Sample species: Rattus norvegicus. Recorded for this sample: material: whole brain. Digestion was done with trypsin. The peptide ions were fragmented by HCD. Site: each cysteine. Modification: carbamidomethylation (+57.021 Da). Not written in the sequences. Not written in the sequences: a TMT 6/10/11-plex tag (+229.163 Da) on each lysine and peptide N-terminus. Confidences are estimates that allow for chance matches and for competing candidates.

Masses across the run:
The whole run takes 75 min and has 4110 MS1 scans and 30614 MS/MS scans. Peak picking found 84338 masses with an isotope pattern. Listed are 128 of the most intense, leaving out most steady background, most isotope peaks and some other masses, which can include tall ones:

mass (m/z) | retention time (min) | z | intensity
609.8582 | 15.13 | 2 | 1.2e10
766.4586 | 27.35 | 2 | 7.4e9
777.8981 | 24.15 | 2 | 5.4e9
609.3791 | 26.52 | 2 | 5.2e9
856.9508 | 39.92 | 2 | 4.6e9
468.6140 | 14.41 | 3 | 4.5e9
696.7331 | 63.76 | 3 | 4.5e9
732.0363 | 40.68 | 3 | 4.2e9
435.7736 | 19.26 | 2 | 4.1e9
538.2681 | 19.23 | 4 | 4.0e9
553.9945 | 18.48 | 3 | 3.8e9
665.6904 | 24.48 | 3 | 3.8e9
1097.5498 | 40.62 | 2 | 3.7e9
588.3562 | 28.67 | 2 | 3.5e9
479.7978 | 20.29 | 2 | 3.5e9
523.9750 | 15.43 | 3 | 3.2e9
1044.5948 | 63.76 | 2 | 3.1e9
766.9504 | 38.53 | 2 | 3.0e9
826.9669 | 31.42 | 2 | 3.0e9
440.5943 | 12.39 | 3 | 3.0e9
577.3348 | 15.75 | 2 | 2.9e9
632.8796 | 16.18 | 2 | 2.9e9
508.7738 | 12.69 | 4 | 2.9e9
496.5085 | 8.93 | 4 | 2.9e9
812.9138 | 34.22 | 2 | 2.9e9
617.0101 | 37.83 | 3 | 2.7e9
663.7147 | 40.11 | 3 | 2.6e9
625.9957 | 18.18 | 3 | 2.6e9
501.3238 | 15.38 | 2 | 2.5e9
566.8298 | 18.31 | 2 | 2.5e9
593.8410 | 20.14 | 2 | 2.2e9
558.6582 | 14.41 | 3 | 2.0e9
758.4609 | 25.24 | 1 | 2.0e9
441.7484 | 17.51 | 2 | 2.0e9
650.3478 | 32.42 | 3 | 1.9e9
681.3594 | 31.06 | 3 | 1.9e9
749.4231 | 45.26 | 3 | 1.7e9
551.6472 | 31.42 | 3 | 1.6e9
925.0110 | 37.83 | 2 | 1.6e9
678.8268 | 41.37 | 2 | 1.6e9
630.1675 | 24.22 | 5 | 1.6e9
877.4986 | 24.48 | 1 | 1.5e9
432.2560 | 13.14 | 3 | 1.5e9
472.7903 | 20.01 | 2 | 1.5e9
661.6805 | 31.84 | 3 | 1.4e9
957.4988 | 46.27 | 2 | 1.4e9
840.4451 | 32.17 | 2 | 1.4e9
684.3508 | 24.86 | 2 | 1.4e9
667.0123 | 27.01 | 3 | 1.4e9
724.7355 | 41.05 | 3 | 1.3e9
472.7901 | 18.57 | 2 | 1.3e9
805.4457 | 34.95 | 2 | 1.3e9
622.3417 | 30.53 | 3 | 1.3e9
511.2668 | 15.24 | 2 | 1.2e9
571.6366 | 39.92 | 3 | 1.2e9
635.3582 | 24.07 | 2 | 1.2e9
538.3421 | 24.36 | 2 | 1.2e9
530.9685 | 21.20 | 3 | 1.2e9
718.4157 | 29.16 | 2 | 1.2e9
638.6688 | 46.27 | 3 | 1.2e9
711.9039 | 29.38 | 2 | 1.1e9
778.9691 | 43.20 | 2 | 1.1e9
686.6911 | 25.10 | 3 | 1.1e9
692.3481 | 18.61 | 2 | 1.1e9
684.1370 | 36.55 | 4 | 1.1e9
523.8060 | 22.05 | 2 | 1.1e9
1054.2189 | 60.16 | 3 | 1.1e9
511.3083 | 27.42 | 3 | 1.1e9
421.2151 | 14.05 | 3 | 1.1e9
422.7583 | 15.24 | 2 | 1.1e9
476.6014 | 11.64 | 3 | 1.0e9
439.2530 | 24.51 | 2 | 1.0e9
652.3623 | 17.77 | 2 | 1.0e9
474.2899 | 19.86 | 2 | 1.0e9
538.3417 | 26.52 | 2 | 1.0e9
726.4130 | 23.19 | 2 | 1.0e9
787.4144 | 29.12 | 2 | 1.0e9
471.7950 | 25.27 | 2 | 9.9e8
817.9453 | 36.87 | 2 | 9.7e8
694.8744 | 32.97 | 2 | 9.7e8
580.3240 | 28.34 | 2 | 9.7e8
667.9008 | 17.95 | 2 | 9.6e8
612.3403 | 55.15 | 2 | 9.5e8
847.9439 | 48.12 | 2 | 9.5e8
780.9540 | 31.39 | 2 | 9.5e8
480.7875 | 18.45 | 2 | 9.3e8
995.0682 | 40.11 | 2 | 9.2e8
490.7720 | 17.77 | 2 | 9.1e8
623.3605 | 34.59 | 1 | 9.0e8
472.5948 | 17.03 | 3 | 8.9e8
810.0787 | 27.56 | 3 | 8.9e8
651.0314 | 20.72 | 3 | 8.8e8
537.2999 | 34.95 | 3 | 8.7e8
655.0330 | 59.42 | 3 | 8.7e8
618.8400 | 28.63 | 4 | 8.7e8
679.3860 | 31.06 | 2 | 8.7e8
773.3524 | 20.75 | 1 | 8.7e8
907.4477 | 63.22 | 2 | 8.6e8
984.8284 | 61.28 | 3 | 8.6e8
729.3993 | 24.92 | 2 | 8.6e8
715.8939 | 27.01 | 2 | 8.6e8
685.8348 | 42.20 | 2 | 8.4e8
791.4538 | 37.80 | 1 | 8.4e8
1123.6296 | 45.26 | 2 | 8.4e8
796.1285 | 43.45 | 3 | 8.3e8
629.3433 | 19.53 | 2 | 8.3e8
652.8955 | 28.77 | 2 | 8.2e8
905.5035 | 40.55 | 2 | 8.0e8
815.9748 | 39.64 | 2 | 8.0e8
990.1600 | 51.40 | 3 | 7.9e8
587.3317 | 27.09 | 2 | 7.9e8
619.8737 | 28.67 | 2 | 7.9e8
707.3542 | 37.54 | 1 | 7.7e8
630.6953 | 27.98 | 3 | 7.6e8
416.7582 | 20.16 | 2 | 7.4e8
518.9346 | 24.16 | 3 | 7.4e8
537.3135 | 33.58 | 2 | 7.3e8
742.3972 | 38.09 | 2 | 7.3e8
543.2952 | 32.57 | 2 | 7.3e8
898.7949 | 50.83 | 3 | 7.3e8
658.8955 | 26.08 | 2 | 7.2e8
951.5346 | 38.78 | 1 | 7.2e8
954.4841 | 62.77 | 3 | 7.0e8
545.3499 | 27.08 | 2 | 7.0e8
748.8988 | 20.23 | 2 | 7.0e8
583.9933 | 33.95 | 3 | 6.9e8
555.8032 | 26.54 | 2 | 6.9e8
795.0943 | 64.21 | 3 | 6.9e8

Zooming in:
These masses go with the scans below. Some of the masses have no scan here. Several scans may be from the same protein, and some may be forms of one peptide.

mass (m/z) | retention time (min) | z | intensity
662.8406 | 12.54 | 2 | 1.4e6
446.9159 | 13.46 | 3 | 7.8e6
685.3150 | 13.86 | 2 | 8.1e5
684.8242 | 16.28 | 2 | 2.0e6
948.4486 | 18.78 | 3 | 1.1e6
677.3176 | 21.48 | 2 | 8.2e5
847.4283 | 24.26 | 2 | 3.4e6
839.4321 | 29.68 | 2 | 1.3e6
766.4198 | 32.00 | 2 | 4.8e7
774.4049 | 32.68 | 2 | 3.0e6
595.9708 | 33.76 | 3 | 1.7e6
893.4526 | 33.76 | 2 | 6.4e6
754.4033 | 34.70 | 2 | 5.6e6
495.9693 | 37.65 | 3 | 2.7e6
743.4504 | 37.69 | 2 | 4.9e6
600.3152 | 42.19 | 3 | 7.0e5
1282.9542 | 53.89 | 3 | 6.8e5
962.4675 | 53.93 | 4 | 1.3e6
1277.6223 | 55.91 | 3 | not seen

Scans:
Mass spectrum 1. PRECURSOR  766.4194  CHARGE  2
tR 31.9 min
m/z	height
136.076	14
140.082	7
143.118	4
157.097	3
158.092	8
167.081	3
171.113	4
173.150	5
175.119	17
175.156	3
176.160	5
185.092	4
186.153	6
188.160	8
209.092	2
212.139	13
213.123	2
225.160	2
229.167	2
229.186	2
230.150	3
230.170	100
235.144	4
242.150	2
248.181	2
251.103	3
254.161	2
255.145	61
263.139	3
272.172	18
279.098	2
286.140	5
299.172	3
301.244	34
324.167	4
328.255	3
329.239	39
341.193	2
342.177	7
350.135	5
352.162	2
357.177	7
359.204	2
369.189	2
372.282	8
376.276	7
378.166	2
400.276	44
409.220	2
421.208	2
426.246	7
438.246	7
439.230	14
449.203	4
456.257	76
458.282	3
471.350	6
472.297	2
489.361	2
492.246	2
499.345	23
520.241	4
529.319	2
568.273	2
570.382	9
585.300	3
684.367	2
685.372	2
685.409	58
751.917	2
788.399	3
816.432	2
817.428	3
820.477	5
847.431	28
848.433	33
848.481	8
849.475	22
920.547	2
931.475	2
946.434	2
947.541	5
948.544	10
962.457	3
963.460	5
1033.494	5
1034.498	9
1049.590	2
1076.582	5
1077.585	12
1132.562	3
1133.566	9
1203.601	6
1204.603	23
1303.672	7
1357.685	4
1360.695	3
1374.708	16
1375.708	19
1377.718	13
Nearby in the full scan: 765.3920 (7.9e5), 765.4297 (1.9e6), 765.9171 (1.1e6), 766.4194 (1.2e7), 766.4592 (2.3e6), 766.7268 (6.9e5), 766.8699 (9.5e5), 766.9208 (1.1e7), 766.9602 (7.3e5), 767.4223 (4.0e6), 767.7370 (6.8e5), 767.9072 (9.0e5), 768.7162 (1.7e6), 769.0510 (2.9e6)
Best match: VAVADYVEPSPR
Est. probability: 99%
What each peak is:
mz,ion
175.12,y1
272.17,y2
359.20,y3
456.26,y4
585.30,y5
684.37,y6
847.43,y7
962.46,y8
1033.49,y9
1132.56,y10
1203.60,y11
329.24,b1
400.28,b2
499.35,b3
570.38,b4
685.41,b5
947.54,b7
1076.58,b8
158.09,y1-NH3
254.16,y2-H2O
255.15,y2-NH3
341.19,y3-H2O
342.18,y3-NH3
438.25,y4-H2O
439.23,y4-NH3
568.27,y5-NH3
301.24,a1
372.28,a2
471.35,a3
143.12,int(AV-CO)
157.10,int(PS-CO)
167.08,int(PS-H2O)
171.11,int(AV)
185.09,int(PS)
235.14,int(YV-CO)
242.15,int(AVA)
251.10,int(DY-CO)
263.14,int(YV)
279.10,int(DY)
286.14,int(VAD)
350.14,int(ADY)
357.18,int(AVAD)
378.17,int(DYV)
449.20,int(VADY)
136.08,imm. Y
230.17,whole tag

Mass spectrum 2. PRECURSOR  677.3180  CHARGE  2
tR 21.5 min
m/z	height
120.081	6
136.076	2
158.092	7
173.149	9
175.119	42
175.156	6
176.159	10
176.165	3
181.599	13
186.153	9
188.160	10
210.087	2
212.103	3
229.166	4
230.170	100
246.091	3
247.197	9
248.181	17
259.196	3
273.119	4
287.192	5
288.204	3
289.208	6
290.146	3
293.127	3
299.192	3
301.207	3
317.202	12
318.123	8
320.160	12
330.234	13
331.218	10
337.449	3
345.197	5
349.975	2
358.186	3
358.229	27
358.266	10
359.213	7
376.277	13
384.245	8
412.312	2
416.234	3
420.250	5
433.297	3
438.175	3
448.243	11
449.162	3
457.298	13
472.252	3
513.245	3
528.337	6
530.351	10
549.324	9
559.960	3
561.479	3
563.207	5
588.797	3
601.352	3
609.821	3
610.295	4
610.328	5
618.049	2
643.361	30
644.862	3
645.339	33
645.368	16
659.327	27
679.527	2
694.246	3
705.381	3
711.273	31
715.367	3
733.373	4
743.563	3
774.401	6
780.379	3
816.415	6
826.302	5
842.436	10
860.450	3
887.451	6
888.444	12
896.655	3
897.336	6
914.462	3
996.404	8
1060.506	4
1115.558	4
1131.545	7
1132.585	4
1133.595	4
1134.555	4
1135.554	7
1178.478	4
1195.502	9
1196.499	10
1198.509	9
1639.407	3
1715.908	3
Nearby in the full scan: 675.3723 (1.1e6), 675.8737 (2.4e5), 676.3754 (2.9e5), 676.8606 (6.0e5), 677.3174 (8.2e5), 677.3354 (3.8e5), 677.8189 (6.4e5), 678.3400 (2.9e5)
Best match: QVADMNMCR
Est. probability: 99%
What each peak is:
mz,ion
175.12,y1
711.27,y5
826.30,y6
897.34,y7
996.40,y8
358.23,b1
457.30,b2
528.34,b3
643.36,b4
774.40,b5
888.44,b6
158.09,y1-NH3
318.12,y2-NH3
449.16,y3-NH3
563.21,y4-NH3
694.25,y5-NH3
330.23,a1
860.45,a6
230.17,whole tag

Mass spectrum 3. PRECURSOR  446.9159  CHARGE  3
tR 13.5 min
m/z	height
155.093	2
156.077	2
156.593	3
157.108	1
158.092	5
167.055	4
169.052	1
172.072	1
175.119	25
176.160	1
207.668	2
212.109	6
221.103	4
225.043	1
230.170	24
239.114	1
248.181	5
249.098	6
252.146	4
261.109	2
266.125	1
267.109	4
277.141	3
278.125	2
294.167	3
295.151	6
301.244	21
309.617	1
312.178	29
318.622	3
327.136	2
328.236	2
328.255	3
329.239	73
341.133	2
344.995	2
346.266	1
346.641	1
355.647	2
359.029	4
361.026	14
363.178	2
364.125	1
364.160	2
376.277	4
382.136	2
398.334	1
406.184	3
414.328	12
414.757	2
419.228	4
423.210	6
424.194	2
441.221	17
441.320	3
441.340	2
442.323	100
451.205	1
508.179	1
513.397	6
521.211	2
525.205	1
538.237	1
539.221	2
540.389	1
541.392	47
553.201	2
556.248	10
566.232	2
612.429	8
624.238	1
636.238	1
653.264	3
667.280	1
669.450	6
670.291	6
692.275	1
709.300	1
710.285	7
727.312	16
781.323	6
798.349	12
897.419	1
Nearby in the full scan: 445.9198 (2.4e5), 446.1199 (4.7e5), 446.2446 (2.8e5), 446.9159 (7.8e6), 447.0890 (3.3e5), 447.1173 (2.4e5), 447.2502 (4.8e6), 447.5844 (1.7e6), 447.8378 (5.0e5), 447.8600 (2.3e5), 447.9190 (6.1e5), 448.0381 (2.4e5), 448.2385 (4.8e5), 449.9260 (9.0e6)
Best match: VIVAGNDEHR
Est. probability: 99%
What each peak is:
mz,ion
175.12,y1
312.18,y2
156.59,y2++
441.22,y3
556.25,y4
670.29,y5
727.31,y6
364.16,y6++
798.35,y7
897.42,y8
329.24,b1
442.32,b2
541.39,b3
612.43,b4
669.45,b5
157.11,y1-H2O
158.09,y1-NH3
294.17,y2-H2O
295.15,y2-NH3
423.21,y3-H2O
424.19,y3-NH3
212.11,y3-H2O++
538.24,y4-H2O
539.22,y4-NH3
653.26,y5-NH3
327.14,y5-NH3++
709.30,y6-H2O
710.29,y6-NH3
355.65,y6-NH3++
781.32,y7-NH3
301.24,a1
414.33,a2
513.40,a3
172.07,int(GN)
239.11,int(EH-CO)
249.10,int(EH-H2O)
267.11,int(EH)
364.13,int(DEH-H2O)
382.14,int(DEH)
230.17,whole tag

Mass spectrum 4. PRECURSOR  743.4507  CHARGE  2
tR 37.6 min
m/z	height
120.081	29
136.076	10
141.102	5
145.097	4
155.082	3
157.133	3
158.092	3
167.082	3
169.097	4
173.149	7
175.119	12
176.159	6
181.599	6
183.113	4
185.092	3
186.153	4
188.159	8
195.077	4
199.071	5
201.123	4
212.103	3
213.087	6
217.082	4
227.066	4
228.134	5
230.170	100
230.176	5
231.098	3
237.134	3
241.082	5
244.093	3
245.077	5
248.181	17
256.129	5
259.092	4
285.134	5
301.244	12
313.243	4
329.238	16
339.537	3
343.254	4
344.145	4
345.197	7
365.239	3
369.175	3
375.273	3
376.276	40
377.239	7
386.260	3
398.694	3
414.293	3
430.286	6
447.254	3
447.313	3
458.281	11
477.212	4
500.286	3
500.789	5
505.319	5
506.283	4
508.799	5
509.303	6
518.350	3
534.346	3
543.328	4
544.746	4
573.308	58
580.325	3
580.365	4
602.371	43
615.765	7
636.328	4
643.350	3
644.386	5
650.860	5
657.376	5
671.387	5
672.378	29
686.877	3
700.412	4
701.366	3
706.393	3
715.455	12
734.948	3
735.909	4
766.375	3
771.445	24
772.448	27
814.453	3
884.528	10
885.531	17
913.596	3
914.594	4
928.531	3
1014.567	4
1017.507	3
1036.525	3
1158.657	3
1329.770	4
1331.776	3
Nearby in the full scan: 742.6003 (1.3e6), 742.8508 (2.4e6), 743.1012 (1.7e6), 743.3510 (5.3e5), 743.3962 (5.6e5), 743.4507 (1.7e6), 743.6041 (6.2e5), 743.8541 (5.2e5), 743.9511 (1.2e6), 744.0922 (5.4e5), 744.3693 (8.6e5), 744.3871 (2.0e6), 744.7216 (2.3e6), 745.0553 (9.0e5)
Best match: VEDVVLPEK
Est. probability: 99%
What each peak is:
mz,ion
376.28,y1
505.32,y2
602.37,y3
715.46,y4
913.60,y6
329.24,b1
458.28,b2
573.31,b3
672.38,b4
771.45,b5
884.53,b6
301.24,a1
430.29,a2
644.39,a4
344.15,int(EDV)
230.17,whole tag

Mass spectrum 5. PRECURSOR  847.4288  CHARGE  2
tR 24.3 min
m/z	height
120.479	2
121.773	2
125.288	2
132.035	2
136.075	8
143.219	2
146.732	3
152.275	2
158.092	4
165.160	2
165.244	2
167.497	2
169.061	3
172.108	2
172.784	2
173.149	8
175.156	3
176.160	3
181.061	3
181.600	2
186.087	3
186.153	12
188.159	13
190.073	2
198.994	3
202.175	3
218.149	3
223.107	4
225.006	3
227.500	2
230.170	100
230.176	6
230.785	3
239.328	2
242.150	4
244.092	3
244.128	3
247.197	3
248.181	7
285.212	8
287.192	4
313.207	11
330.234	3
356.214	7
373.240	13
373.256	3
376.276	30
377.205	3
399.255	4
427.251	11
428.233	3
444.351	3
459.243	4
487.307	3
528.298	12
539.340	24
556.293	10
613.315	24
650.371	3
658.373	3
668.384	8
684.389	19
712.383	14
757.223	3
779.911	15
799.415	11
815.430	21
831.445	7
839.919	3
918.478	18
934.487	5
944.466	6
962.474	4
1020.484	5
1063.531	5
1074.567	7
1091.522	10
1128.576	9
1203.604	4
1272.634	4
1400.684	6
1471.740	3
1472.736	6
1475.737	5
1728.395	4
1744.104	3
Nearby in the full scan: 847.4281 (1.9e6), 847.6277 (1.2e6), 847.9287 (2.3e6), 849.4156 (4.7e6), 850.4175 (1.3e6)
Best match: M(ox)NEGVSYEYK
Est. probability: 99%
What each peak is:
mz,ion
376.28,y1
539.34,y2
668.38,y3
831.45,y4
918.48,y5
1074.57,y7
1203.60,y8
377.21,b1
650.37,y3-H2O
427.25,b2-CH4SO
556.29,b3-CH4SO
613.32,b4-CH4SO
712.38,b5-CH4SO
799.42,b6-CH4SO
962.47,b7-CH4SO
1091.52,b8-CH4SO
815.43,prec-CH4SO++
136.08,imm. Y
230.17,whole tag

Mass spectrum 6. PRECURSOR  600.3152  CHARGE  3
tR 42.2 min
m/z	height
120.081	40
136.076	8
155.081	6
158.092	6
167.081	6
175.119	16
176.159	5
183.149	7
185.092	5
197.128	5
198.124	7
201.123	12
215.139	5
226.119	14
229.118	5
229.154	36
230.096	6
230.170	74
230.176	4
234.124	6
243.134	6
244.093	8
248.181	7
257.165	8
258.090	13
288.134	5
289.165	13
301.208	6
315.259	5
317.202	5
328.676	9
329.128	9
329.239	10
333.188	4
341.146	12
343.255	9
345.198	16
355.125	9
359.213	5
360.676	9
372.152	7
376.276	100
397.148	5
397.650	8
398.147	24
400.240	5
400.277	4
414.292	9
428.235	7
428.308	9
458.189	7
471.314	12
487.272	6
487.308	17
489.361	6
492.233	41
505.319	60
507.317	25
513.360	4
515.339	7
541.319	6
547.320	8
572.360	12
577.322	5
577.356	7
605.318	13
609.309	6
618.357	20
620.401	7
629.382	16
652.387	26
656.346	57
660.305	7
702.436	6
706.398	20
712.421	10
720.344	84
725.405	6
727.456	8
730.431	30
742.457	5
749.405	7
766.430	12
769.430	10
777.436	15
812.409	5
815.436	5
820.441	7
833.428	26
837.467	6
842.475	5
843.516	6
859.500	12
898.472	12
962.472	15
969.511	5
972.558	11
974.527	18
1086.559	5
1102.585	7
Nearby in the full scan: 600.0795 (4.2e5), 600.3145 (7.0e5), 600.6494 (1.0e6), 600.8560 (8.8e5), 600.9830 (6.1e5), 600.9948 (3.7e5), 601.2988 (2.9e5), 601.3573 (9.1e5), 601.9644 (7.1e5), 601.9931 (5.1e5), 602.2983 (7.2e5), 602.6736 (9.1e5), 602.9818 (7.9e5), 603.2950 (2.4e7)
Best match: DM(ox)IDLEANFEK
Est. probability: 99%
What each peak is:
mz,ion
376.28,y1
505.32,y2
652.39,y3
766.43,y4
837.47,y5
345.20,b1
492.23,b2
605.32,b3
720.34,b4
833.43,b5
962.47,b6
487.31,y2-H2O
749.41,y4-NH3
820.44,y5-NH3
428.24,b2-CH4SO
541.32,b3-CH4SO
656.35,b4-CH4SO
769.43,b5-CH4SO
898.47,b6-CH4SO
969.51,b7-CH4SO
317.20,a1
577.32,a3
120.08,imm. F
230.17,whole tag

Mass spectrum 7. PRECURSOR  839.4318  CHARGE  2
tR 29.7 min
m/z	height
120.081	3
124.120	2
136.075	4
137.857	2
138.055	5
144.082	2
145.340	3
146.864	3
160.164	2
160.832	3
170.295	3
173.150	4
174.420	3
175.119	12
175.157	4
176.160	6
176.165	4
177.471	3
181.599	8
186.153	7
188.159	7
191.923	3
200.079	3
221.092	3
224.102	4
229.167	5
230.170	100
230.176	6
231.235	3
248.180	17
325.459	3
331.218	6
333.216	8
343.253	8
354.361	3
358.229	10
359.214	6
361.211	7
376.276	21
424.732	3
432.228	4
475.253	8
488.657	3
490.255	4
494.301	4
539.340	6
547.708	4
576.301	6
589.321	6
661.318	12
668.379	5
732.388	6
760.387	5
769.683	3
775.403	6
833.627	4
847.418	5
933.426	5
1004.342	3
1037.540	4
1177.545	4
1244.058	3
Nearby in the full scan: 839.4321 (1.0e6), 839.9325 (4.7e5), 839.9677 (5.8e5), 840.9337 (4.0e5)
Compared with scan 5, the neutral mass is about 15.99 Da lighter. Shared peaks include scan 5's y1, y2 and y3. Shifted by that mass: scan 5's b1 to 361.21.
Best match: MNEGVSYEYK
Est. probability: 99%
What each peak is:
mz,ion
376.28,y1
539.34,y2
668.38,y3
361.21,b1
475.25,b2
661.32,b4
760.39,b5
847.42,b6
333.22,a1
576.30,a3
732.39,a5
136.08,imm. Y
230.17,whole tag

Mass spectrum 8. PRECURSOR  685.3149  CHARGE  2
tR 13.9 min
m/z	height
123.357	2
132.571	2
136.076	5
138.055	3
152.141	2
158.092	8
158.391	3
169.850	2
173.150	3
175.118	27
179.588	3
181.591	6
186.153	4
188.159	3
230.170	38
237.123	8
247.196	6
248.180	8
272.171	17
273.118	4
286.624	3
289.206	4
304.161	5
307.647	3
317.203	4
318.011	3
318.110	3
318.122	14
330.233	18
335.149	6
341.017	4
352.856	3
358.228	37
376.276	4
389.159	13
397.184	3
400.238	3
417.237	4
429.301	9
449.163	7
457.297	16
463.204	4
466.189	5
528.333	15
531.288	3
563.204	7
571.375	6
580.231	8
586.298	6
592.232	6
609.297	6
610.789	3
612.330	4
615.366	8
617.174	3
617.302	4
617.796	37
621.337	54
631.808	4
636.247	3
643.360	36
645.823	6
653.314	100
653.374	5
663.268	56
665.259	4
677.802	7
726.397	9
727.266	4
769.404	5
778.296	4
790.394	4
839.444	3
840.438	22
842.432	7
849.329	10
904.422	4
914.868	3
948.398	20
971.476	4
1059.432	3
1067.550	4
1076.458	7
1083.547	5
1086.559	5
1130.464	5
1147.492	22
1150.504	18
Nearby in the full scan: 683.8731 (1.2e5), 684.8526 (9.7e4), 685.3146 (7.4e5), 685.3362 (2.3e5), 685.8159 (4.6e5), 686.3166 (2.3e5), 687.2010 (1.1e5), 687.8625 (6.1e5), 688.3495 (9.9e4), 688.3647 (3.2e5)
Against scan 2, this peptide measures about 15.99 Da heavier. Recurring here: scan 2's b1, b2, b3, b4 and y1. Moved by the same mass: scan 2's b5 to 790.39, y5 to 727.27.
Best match: QVADM(ox)NMCR
Est. probability: 99%
What each peak is:
mz,ion
175.12,y1
335.15,y2
466.19,y3
580.23,y4
727.27,y5
358.23,b1
457.30,b2
528.33,b3
643.36,b4
790.39,b5
158.09,y1-NH3
318.12,y2-NH3
449.16,y3-NH3
563.20,y4-NH3
663.27,y5-CH4SO
778.30,y6-CH4SO
849.33,y7-CH4SO
948.40,y8-CH4SO
726.40,b5-CH4SO
840.44,b6-CH4SO
971.48,b7-CH4SO
330.23,a1
429.30,a2
615.37,a4
653.31,prec-CH4SO++
230.17,whole tag

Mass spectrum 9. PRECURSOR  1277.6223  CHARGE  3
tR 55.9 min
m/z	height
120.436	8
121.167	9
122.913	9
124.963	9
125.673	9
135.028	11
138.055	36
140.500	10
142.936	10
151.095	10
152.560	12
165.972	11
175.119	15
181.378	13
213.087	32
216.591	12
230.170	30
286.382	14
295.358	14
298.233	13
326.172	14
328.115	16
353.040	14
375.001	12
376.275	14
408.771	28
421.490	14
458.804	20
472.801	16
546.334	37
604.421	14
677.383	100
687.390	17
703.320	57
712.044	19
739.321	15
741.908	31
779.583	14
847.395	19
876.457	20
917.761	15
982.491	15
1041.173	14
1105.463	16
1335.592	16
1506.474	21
Best match: KTQQFFDEM(ox)ADPDLLEESSSLLEPNEMGR
Est. probability: 90%
What each peak is:
mz,ion
175.12,y1
703.32,y6
408.77,b3++
472.80,b4++
546.33,b5++
677.38,b7++
741.91,b8++
326.17,int(PDL)
328.12,int(DPD)
230.17,whole tag

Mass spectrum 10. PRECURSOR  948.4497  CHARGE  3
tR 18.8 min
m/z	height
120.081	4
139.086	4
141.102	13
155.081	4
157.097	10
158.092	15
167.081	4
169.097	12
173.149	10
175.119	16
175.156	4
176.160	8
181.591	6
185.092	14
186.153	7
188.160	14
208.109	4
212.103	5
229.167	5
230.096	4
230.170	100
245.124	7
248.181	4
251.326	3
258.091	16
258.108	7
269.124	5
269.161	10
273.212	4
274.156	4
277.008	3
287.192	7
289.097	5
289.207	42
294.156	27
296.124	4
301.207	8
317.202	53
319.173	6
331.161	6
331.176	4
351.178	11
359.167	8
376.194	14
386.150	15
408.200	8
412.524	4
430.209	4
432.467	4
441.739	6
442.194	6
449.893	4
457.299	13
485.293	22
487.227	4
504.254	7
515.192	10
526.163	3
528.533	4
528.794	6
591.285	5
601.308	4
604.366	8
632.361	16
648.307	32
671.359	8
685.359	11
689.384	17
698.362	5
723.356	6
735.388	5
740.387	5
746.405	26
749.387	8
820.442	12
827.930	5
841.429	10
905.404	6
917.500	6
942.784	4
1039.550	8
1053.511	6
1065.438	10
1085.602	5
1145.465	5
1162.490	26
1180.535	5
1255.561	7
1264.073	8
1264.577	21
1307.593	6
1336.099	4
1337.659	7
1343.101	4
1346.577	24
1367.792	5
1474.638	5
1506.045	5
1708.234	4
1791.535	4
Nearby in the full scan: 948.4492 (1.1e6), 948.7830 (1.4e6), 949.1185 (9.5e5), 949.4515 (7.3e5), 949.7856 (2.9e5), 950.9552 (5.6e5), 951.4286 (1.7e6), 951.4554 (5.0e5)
Best match: SPAFGGPGRPSEQPSPCQEGSQGGSR
Est. probability: 99%
What each peak is:
mz,ion
175.12,y1
319.17,y3
376.19,y4
504.25,y5
591.29,y6
648.31,y7
905.40,y9
1065.44,y10
1162.49,y11
1346.58,y13
1474.64,y14
1264.07,y25++
317.20,b1
485.29,b3
632.36,b4
689.38,b5
746.41,b6
528.79,b9++
685.36,b12++
749.39,b13++
841.43,b15++
158.09,y1-NH3
245.12,y2-NH3
359.17,y4-NH3
487.23,y5-NH3
1145.47,y11-NH3
1255.56,y25-NH3++
1039.55,b9-NH3
740.39,b13-H2O++
289.21,a1
457.30,a3
604.37,a4
141.10,int(PA-CO)
155.08,int(GP)
157.10,int(PS-CO)
167.08,int(PS-H2O)
169.10,int(PA)
185.09,int(PS)
212.10,int(GGP)
230.10,int(PC-CO)
258.09,int(PC)
258.11,int(EQ)
269.12,int(GGPG)
289.10,int(CQ)
386.15,int(PCQ)
430.21,int(PAFGG)
442.19,int(PSEQ)
515.19,int(PCQE)
120.08,imm. F
230.17,whole tag
1264.58,y25++ iso1

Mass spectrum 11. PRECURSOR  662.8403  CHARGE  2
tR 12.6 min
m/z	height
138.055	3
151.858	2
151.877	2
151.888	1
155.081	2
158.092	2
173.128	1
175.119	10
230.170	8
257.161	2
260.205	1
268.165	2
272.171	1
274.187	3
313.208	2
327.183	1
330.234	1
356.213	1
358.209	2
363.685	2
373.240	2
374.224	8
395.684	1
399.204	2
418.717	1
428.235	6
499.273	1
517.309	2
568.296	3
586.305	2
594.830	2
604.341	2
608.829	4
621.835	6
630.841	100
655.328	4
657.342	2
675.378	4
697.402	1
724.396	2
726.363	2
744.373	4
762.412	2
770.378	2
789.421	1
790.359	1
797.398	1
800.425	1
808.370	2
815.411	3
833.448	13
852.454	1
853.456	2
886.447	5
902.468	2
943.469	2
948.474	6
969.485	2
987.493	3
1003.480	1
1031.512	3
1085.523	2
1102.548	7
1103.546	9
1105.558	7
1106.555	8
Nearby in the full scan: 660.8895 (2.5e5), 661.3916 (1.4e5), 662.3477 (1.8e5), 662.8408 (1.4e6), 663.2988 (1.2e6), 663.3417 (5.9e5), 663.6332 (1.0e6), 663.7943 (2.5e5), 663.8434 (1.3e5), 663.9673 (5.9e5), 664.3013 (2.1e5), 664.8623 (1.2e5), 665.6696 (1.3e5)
Best match: M(ox)DASASAATVR
Est. probability: 99%
What each peak is:
mz,ion
175.12,y1
274.19,y2
517.31,y5
604.34,y6
675.38,y7
762.41,y8
833.45,y9
948.47,y10
808.37,b6
158.09,y1-NH3
257.16,y2-NH3
358.21,y3-NH3
428.24,b2-CH4SO
499.27,b3-CH4SO
586.31,b4-CH4SO
657.34,b5-CH4SO
744.37,b6-CH4SO
790.36,b6-H2O
815.41,b7-CH4SO
886.45,b8-CH4SO
987.49,b9-CH4SO
630.84,prec-CH4SO++
230.17,whole tag

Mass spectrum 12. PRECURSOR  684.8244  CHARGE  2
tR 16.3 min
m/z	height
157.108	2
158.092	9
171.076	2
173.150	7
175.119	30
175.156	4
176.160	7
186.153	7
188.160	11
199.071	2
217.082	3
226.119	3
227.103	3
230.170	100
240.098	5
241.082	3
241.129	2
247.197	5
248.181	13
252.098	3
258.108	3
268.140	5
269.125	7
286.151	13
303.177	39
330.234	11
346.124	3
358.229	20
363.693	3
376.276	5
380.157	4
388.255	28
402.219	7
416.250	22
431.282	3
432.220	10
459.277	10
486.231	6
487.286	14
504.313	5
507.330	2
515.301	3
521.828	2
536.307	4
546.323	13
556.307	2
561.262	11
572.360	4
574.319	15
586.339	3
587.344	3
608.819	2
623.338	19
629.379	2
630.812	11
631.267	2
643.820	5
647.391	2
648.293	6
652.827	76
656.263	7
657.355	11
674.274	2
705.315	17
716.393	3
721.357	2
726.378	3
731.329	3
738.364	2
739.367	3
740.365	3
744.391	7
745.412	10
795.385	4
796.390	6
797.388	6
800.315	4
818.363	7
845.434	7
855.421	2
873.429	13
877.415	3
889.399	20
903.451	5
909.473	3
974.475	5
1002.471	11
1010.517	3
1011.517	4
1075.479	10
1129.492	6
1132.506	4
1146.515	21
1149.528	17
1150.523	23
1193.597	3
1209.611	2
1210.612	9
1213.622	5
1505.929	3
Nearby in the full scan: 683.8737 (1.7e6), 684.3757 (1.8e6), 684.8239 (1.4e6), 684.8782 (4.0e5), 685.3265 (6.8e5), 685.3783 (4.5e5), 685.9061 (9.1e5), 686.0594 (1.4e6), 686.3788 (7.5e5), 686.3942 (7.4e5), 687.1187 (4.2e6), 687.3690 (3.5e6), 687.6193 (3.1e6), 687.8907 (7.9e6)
Best match: WASM(ox)SEEQR
Est. probability: 99%
What each peak is:
mz,ion
175.12,y1
303.18,y2
432.22,y3
561.26,y4
648.29,y5
416.25,b1
487.29,b2
574.32,b3
721.36,b4
157.11,y1-H2O
158.09,y1-NH3
286.15,y2-NH3
631.27,y5-NH3
731.33,y6-CH4SO
818.36,y7-CH4SO
889.40,y8-CH4SO
556.31,b3-H2O
657.36,b4-CH4SO
744.39,b5-CH4SO
873.43,b6-CH4SO
1002.47,b7-CH4SO
388.26,a1
546.32,a3
652.83,prec-CH4SO++
346.12,int(SEE)
230.17,whole tag

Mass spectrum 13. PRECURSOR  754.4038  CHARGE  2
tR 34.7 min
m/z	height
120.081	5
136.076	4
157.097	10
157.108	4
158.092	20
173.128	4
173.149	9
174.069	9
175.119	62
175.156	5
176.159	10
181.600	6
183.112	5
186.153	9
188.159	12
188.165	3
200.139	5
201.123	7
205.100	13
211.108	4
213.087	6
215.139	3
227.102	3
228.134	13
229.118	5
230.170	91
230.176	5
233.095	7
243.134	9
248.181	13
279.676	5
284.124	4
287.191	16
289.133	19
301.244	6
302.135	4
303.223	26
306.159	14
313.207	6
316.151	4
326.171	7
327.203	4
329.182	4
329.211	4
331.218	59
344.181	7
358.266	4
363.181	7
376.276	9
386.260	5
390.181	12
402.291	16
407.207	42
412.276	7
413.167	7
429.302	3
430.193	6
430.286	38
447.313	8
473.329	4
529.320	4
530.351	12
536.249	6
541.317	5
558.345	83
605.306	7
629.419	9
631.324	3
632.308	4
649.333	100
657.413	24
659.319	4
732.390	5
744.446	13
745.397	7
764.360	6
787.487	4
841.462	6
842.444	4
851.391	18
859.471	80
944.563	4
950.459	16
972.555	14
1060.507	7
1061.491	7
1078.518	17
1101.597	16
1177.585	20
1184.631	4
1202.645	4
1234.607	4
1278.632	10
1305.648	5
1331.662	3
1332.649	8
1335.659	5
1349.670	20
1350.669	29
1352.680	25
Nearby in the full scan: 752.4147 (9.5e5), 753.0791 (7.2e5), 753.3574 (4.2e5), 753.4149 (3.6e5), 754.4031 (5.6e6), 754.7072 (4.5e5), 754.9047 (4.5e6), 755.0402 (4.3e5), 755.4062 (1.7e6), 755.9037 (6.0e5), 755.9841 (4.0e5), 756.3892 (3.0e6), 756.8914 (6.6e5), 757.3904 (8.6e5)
Best match: TVQVSDLETMR
Est. probability: 99%
What each peak is:
mz,ion
175.12,y1
306.16,y2
407.21,y3
536.25,y4
649.33,y5
764.36,y6
851.39,y7
950.46,y8
1078.52,y9
1177.59,y10
331.22,b1
430.29,b2
558.35,b3
657.41,b4
744.45,b5
859.47,b6
972.56,b7
1101.60,b8
1202.65,b9
157.11,y1-H2O
158.09,y1-NH3
289.13,y2-NH3
390.18,y3-NH3
631.32,y5-H2O
632.31,y5-NH3
1060.51,y9-H2O
1061.49,y9-NH3
412.28,b2-H2O
541.32,b3-NH3
841.46,b6-H2O
842.44,b6-NH3
1184.63,b9-H2O
303.22,a1
402.29,a2
530.35,a3
629.42,a4
944.56,a7
745.40,prec-H2O++
200.14,int(VQ-CO)
201.12,int(DL-CO)
205.10,int(TM-CO)
215.14,int(LE-CO)
228.13,int(VQ)
229.12,int(DL)
233.10,int(TM)
243.13,int(LE)
284.12,int(VSD-H2O)
302.14,int(VSD)
316.15,int(SDL)
326.17,int(LET-H2O)
327.20,int(VQV)
344.18,int(LET)
430.19,int(QVSD)
230.17,whole tag

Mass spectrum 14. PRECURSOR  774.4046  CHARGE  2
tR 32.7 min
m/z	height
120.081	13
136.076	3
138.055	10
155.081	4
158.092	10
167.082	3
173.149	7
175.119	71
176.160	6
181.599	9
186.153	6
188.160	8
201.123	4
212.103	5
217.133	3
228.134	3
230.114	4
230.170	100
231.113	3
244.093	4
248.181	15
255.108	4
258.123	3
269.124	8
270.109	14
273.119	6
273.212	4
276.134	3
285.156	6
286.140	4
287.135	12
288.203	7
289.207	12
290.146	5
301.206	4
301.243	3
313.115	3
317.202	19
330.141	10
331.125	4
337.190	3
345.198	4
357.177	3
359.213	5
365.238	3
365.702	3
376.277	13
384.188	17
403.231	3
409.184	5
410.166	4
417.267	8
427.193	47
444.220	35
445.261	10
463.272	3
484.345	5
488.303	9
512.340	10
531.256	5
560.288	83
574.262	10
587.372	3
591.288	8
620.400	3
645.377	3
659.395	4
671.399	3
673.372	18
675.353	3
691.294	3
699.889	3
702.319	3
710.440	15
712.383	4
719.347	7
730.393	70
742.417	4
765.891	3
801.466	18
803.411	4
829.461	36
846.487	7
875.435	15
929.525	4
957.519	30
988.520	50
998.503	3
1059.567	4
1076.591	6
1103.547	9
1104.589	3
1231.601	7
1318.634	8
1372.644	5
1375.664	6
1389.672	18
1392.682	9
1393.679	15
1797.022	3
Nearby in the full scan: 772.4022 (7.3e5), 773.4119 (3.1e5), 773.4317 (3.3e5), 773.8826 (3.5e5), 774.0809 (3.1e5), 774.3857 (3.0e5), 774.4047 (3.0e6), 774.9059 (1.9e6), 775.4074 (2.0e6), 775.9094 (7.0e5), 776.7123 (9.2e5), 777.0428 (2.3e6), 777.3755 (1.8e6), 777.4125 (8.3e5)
Best match: SQDLGVQFPGDR
Est. probability: 99%
What each peak is:
mz,ion
175.12,y1
290.15,y2
444.22,y4
591.29,y5
719.35,y6
875.44,y8
988.52,y9
1103.55,y10
1231.60,y11
317.20,b1
445.26,b2
560.29,b3
673.37,b4
730.39,b5
829.46,b6
957.52,b7
1104.59,b8
158.09,y1-NH3
273.12,y2-NH3
330.14,y3-NH3
427.19,y4-NH3
574.26,y5-NH3
702.32,y6-NH3
712.38,b5-H2O
289.21,a1
417.27,a2
645.38,a4
801.47,a6
929.53,a7
1076.59,a8
765.89,prec-NH3++
155.08,int(PG)
228.13,int(VQ)
244.09,int(QD)
270.11,int(PGD)
276.13,int(QF)
285.16,int(GVQ)
286.14,int(DLG)
357.18,int(QDL)
120.08,imm. F
230.17,whole tag

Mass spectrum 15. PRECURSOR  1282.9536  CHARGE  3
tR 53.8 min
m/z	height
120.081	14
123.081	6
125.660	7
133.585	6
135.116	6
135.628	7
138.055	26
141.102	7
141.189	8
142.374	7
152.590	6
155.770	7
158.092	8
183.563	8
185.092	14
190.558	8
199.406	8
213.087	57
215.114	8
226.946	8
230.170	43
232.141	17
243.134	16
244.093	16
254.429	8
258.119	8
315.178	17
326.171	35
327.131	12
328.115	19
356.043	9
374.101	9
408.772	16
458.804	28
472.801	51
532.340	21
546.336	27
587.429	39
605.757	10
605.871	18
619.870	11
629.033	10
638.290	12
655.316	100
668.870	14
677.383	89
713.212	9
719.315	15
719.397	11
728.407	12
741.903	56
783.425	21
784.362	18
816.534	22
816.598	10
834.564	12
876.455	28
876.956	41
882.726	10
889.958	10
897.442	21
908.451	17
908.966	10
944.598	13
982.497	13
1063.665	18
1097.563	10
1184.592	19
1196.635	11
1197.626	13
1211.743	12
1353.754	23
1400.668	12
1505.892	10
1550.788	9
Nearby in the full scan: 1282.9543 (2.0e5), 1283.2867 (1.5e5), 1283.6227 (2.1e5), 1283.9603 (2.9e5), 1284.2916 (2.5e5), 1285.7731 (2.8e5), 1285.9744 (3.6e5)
Relative to scan 9, this peptide measures about 15.99 Da heavier. Recurring here: scan 9's b3++, b4++, b5++, b7++ and b8++. Shifted by that mass: scan 9's y6 to 719.32.
Best match: KTQQFFDEM(ox)ADPDLLEESSSLLEPNEM(ox)GR
Est. probability: 90%
What each peak is:
mz,ion
232.14,y2
719.32,y6
587.43,b1
816.53,b3
408.77,b3++
944.60,b4
472.80,b4++
546.34,b5++
619.87,b6++
1353.75,b7
677.38,b7++
741.90,b8++
908.45,b11++
158.09,y1-NH3
215.11,y2-NH3
315.18,y3-CH4SO
655.32,y6-CH4SO
784.36,y7-CH4SO
897.44,y8-CH4SO
1097.56,y10-CH4SO
1184.59,y11-CH4SO
1400.67,y13-CH4SO
668.87,b7-NH3++
326.17,int(PDL)
328.12,int(DPD)
120.08,imm. F
230.17,whole tag

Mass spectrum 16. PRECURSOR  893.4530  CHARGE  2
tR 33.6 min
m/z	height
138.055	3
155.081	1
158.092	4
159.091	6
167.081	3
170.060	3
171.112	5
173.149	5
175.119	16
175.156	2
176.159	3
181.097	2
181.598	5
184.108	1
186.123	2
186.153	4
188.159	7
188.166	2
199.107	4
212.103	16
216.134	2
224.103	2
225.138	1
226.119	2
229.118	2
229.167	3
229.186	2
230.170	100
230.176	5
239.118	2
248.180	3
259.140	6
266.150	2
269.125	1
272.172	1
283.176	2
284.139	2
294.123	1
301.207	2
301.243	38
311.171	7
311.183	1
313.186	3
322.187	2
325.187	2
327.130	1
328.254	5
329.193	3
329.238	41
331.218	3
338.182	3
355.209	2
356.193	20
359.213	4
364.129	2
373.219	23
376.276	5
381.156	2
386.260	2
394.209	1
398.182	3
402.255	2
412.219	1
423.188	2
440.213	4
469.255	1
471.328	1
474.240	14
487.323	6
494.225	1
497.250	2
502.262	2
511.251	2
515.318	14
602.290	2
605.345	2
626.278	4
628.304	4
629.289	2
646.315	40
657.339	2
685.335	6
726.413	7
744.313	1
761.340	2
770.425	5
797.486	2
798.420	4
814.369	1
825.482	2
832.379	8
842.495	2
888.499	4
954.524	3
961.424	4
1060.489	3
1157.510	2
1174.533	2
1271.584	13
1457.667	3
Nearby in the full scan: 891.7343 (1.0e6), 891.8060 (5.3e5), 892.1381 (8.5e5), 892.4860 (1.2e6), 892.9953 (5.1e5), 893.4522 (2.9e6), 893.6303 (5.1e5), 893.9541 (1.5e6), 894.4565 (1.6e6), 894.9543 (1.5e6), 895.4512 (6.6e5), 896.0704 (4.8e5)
Best match: VWPNVEADGSEPTR
Est. probability: 99%
What each peak is:
mz,ion
175.12,y1
373.22,y3
502.26,y4
646.32,y6
761.34,y7
832.38,y8
961.42,y9
1060.49,y10
1174.53,y11
1271.58,y12
1457.67,y13
329.24,b1
515.32,b2
726.41,b4
825.48,b5
954.52,b6
158.09,y1-NH3
259.14,y2-NH3
355.21,y3-H2O
356.19,y3-NH3
628.30,y6-H2O
629.29,y6-NH3
744.31,y7-NH3
814.37,y8-H2O
1157.51,y11-NH3
301.24,a1
487.32,a2
797.49,a5
171.11,int(PT-CO)
181.10,int(PT-H2O)
184.11,int(PN-CO)
199.11,int(PT)
212.10,int(PN)
229.12,int(VE)
284.14,int(WP)
311.17,int(PNV)
398.18,int(WPN)
440.21,int(PNVE)
497.25,int(WPNV)
511.25,int(PNVEA)
626.28,int(PNVEAD)
159.09,imm. W
230.17,whole tag

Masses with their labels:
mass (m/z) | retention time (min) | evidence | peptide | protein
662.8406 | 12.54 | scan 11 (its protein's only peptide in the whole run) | M(ox)DASASAATVR | Akr7a2 (rests on one peptide)
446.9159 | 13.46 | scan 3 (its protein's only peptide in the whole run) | VIVAGNDEHR | Dhrsx (rests on one peptide)
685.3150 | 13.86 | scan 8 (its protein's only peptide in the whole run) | QVADM(ox)NMCR | Klhl3 (or a close relative) (rests on one peptide)
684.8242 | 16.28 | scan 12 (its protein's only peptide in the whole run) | WASM(ox)SEEQR | Baz1b (rests on one peptide)
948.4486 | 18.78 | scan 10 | SPAFGGPGRPSEQPSPCQEGSQGGSR | Cic
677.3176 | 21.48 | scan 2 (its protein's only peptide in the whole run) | QVADMNMCR | Klhl3 (or a close relative) (rests on one peptide)
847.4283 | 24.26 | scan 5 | M(ox)NEGVSYEYK | Sipa1l1
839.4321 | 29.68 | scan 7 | MNEGVSYEYK | Sipa1l1
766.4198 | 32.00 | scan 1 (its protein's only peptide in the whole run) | VAVADYVEPSPR | Txnrd2 (rests on one peptide)
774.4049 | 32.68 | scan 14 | SQDLGVQFPGDR | Cic
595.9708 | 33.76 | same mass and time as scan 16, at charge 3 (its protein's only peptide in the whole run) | VWPNVEADGSEPTR | Pik3c3 (rests on one peptide)
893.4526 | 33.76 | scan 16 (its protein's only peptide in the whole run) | VWPNVEADGSEPTR | Pik3c3 (rests on one peptide)
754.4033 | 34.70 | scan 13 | TVQVSDLETMR | Prmt2
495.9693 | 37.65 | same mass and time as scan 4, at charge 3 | VEDVVLPEK | Prmt2
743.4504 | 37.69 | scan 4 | VEDVVLPEK | Prmt2
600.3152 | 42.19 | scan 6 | DM(ox)IDLEANFEK | Atp6v0a1
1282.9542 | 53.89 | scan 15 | KTQQFFDEM(ox)ADPDLLEESSSLLEPNEM(ox)GR | Atp6v0a1
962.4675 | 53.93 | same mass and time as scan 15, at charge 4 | KTQQFFDEM(ox)ADPDLLEESSSLLEPNEM(ox)GR | Atp6v0a1
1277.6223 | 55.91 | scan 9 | KTQQFFDEM(ox)ADPDLLEESSSLLEPNEMGR | Atp6v0a1

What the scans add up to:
- Scans 4 and 13: 2 peptides of Protein arginine methyltransferase 2 (Prmt2, Q6AYB9). These scans cover residues 226-234 and 343-353 of its 463 residues.
- Scans 6, 9 and 15: 2 peptides of V-type proton ATPase 116 kDa subunit a 1 (Atp6v0a1, P25286). These scans cover residues 93-103 and 134-162 of its 838 residues.
- Scans 10 and 14: 2 peptides of Protein capicua homolog (Cic, A0A8I6APH0). These scans cover residues 224-235 and 425-450 of its 2513 residues.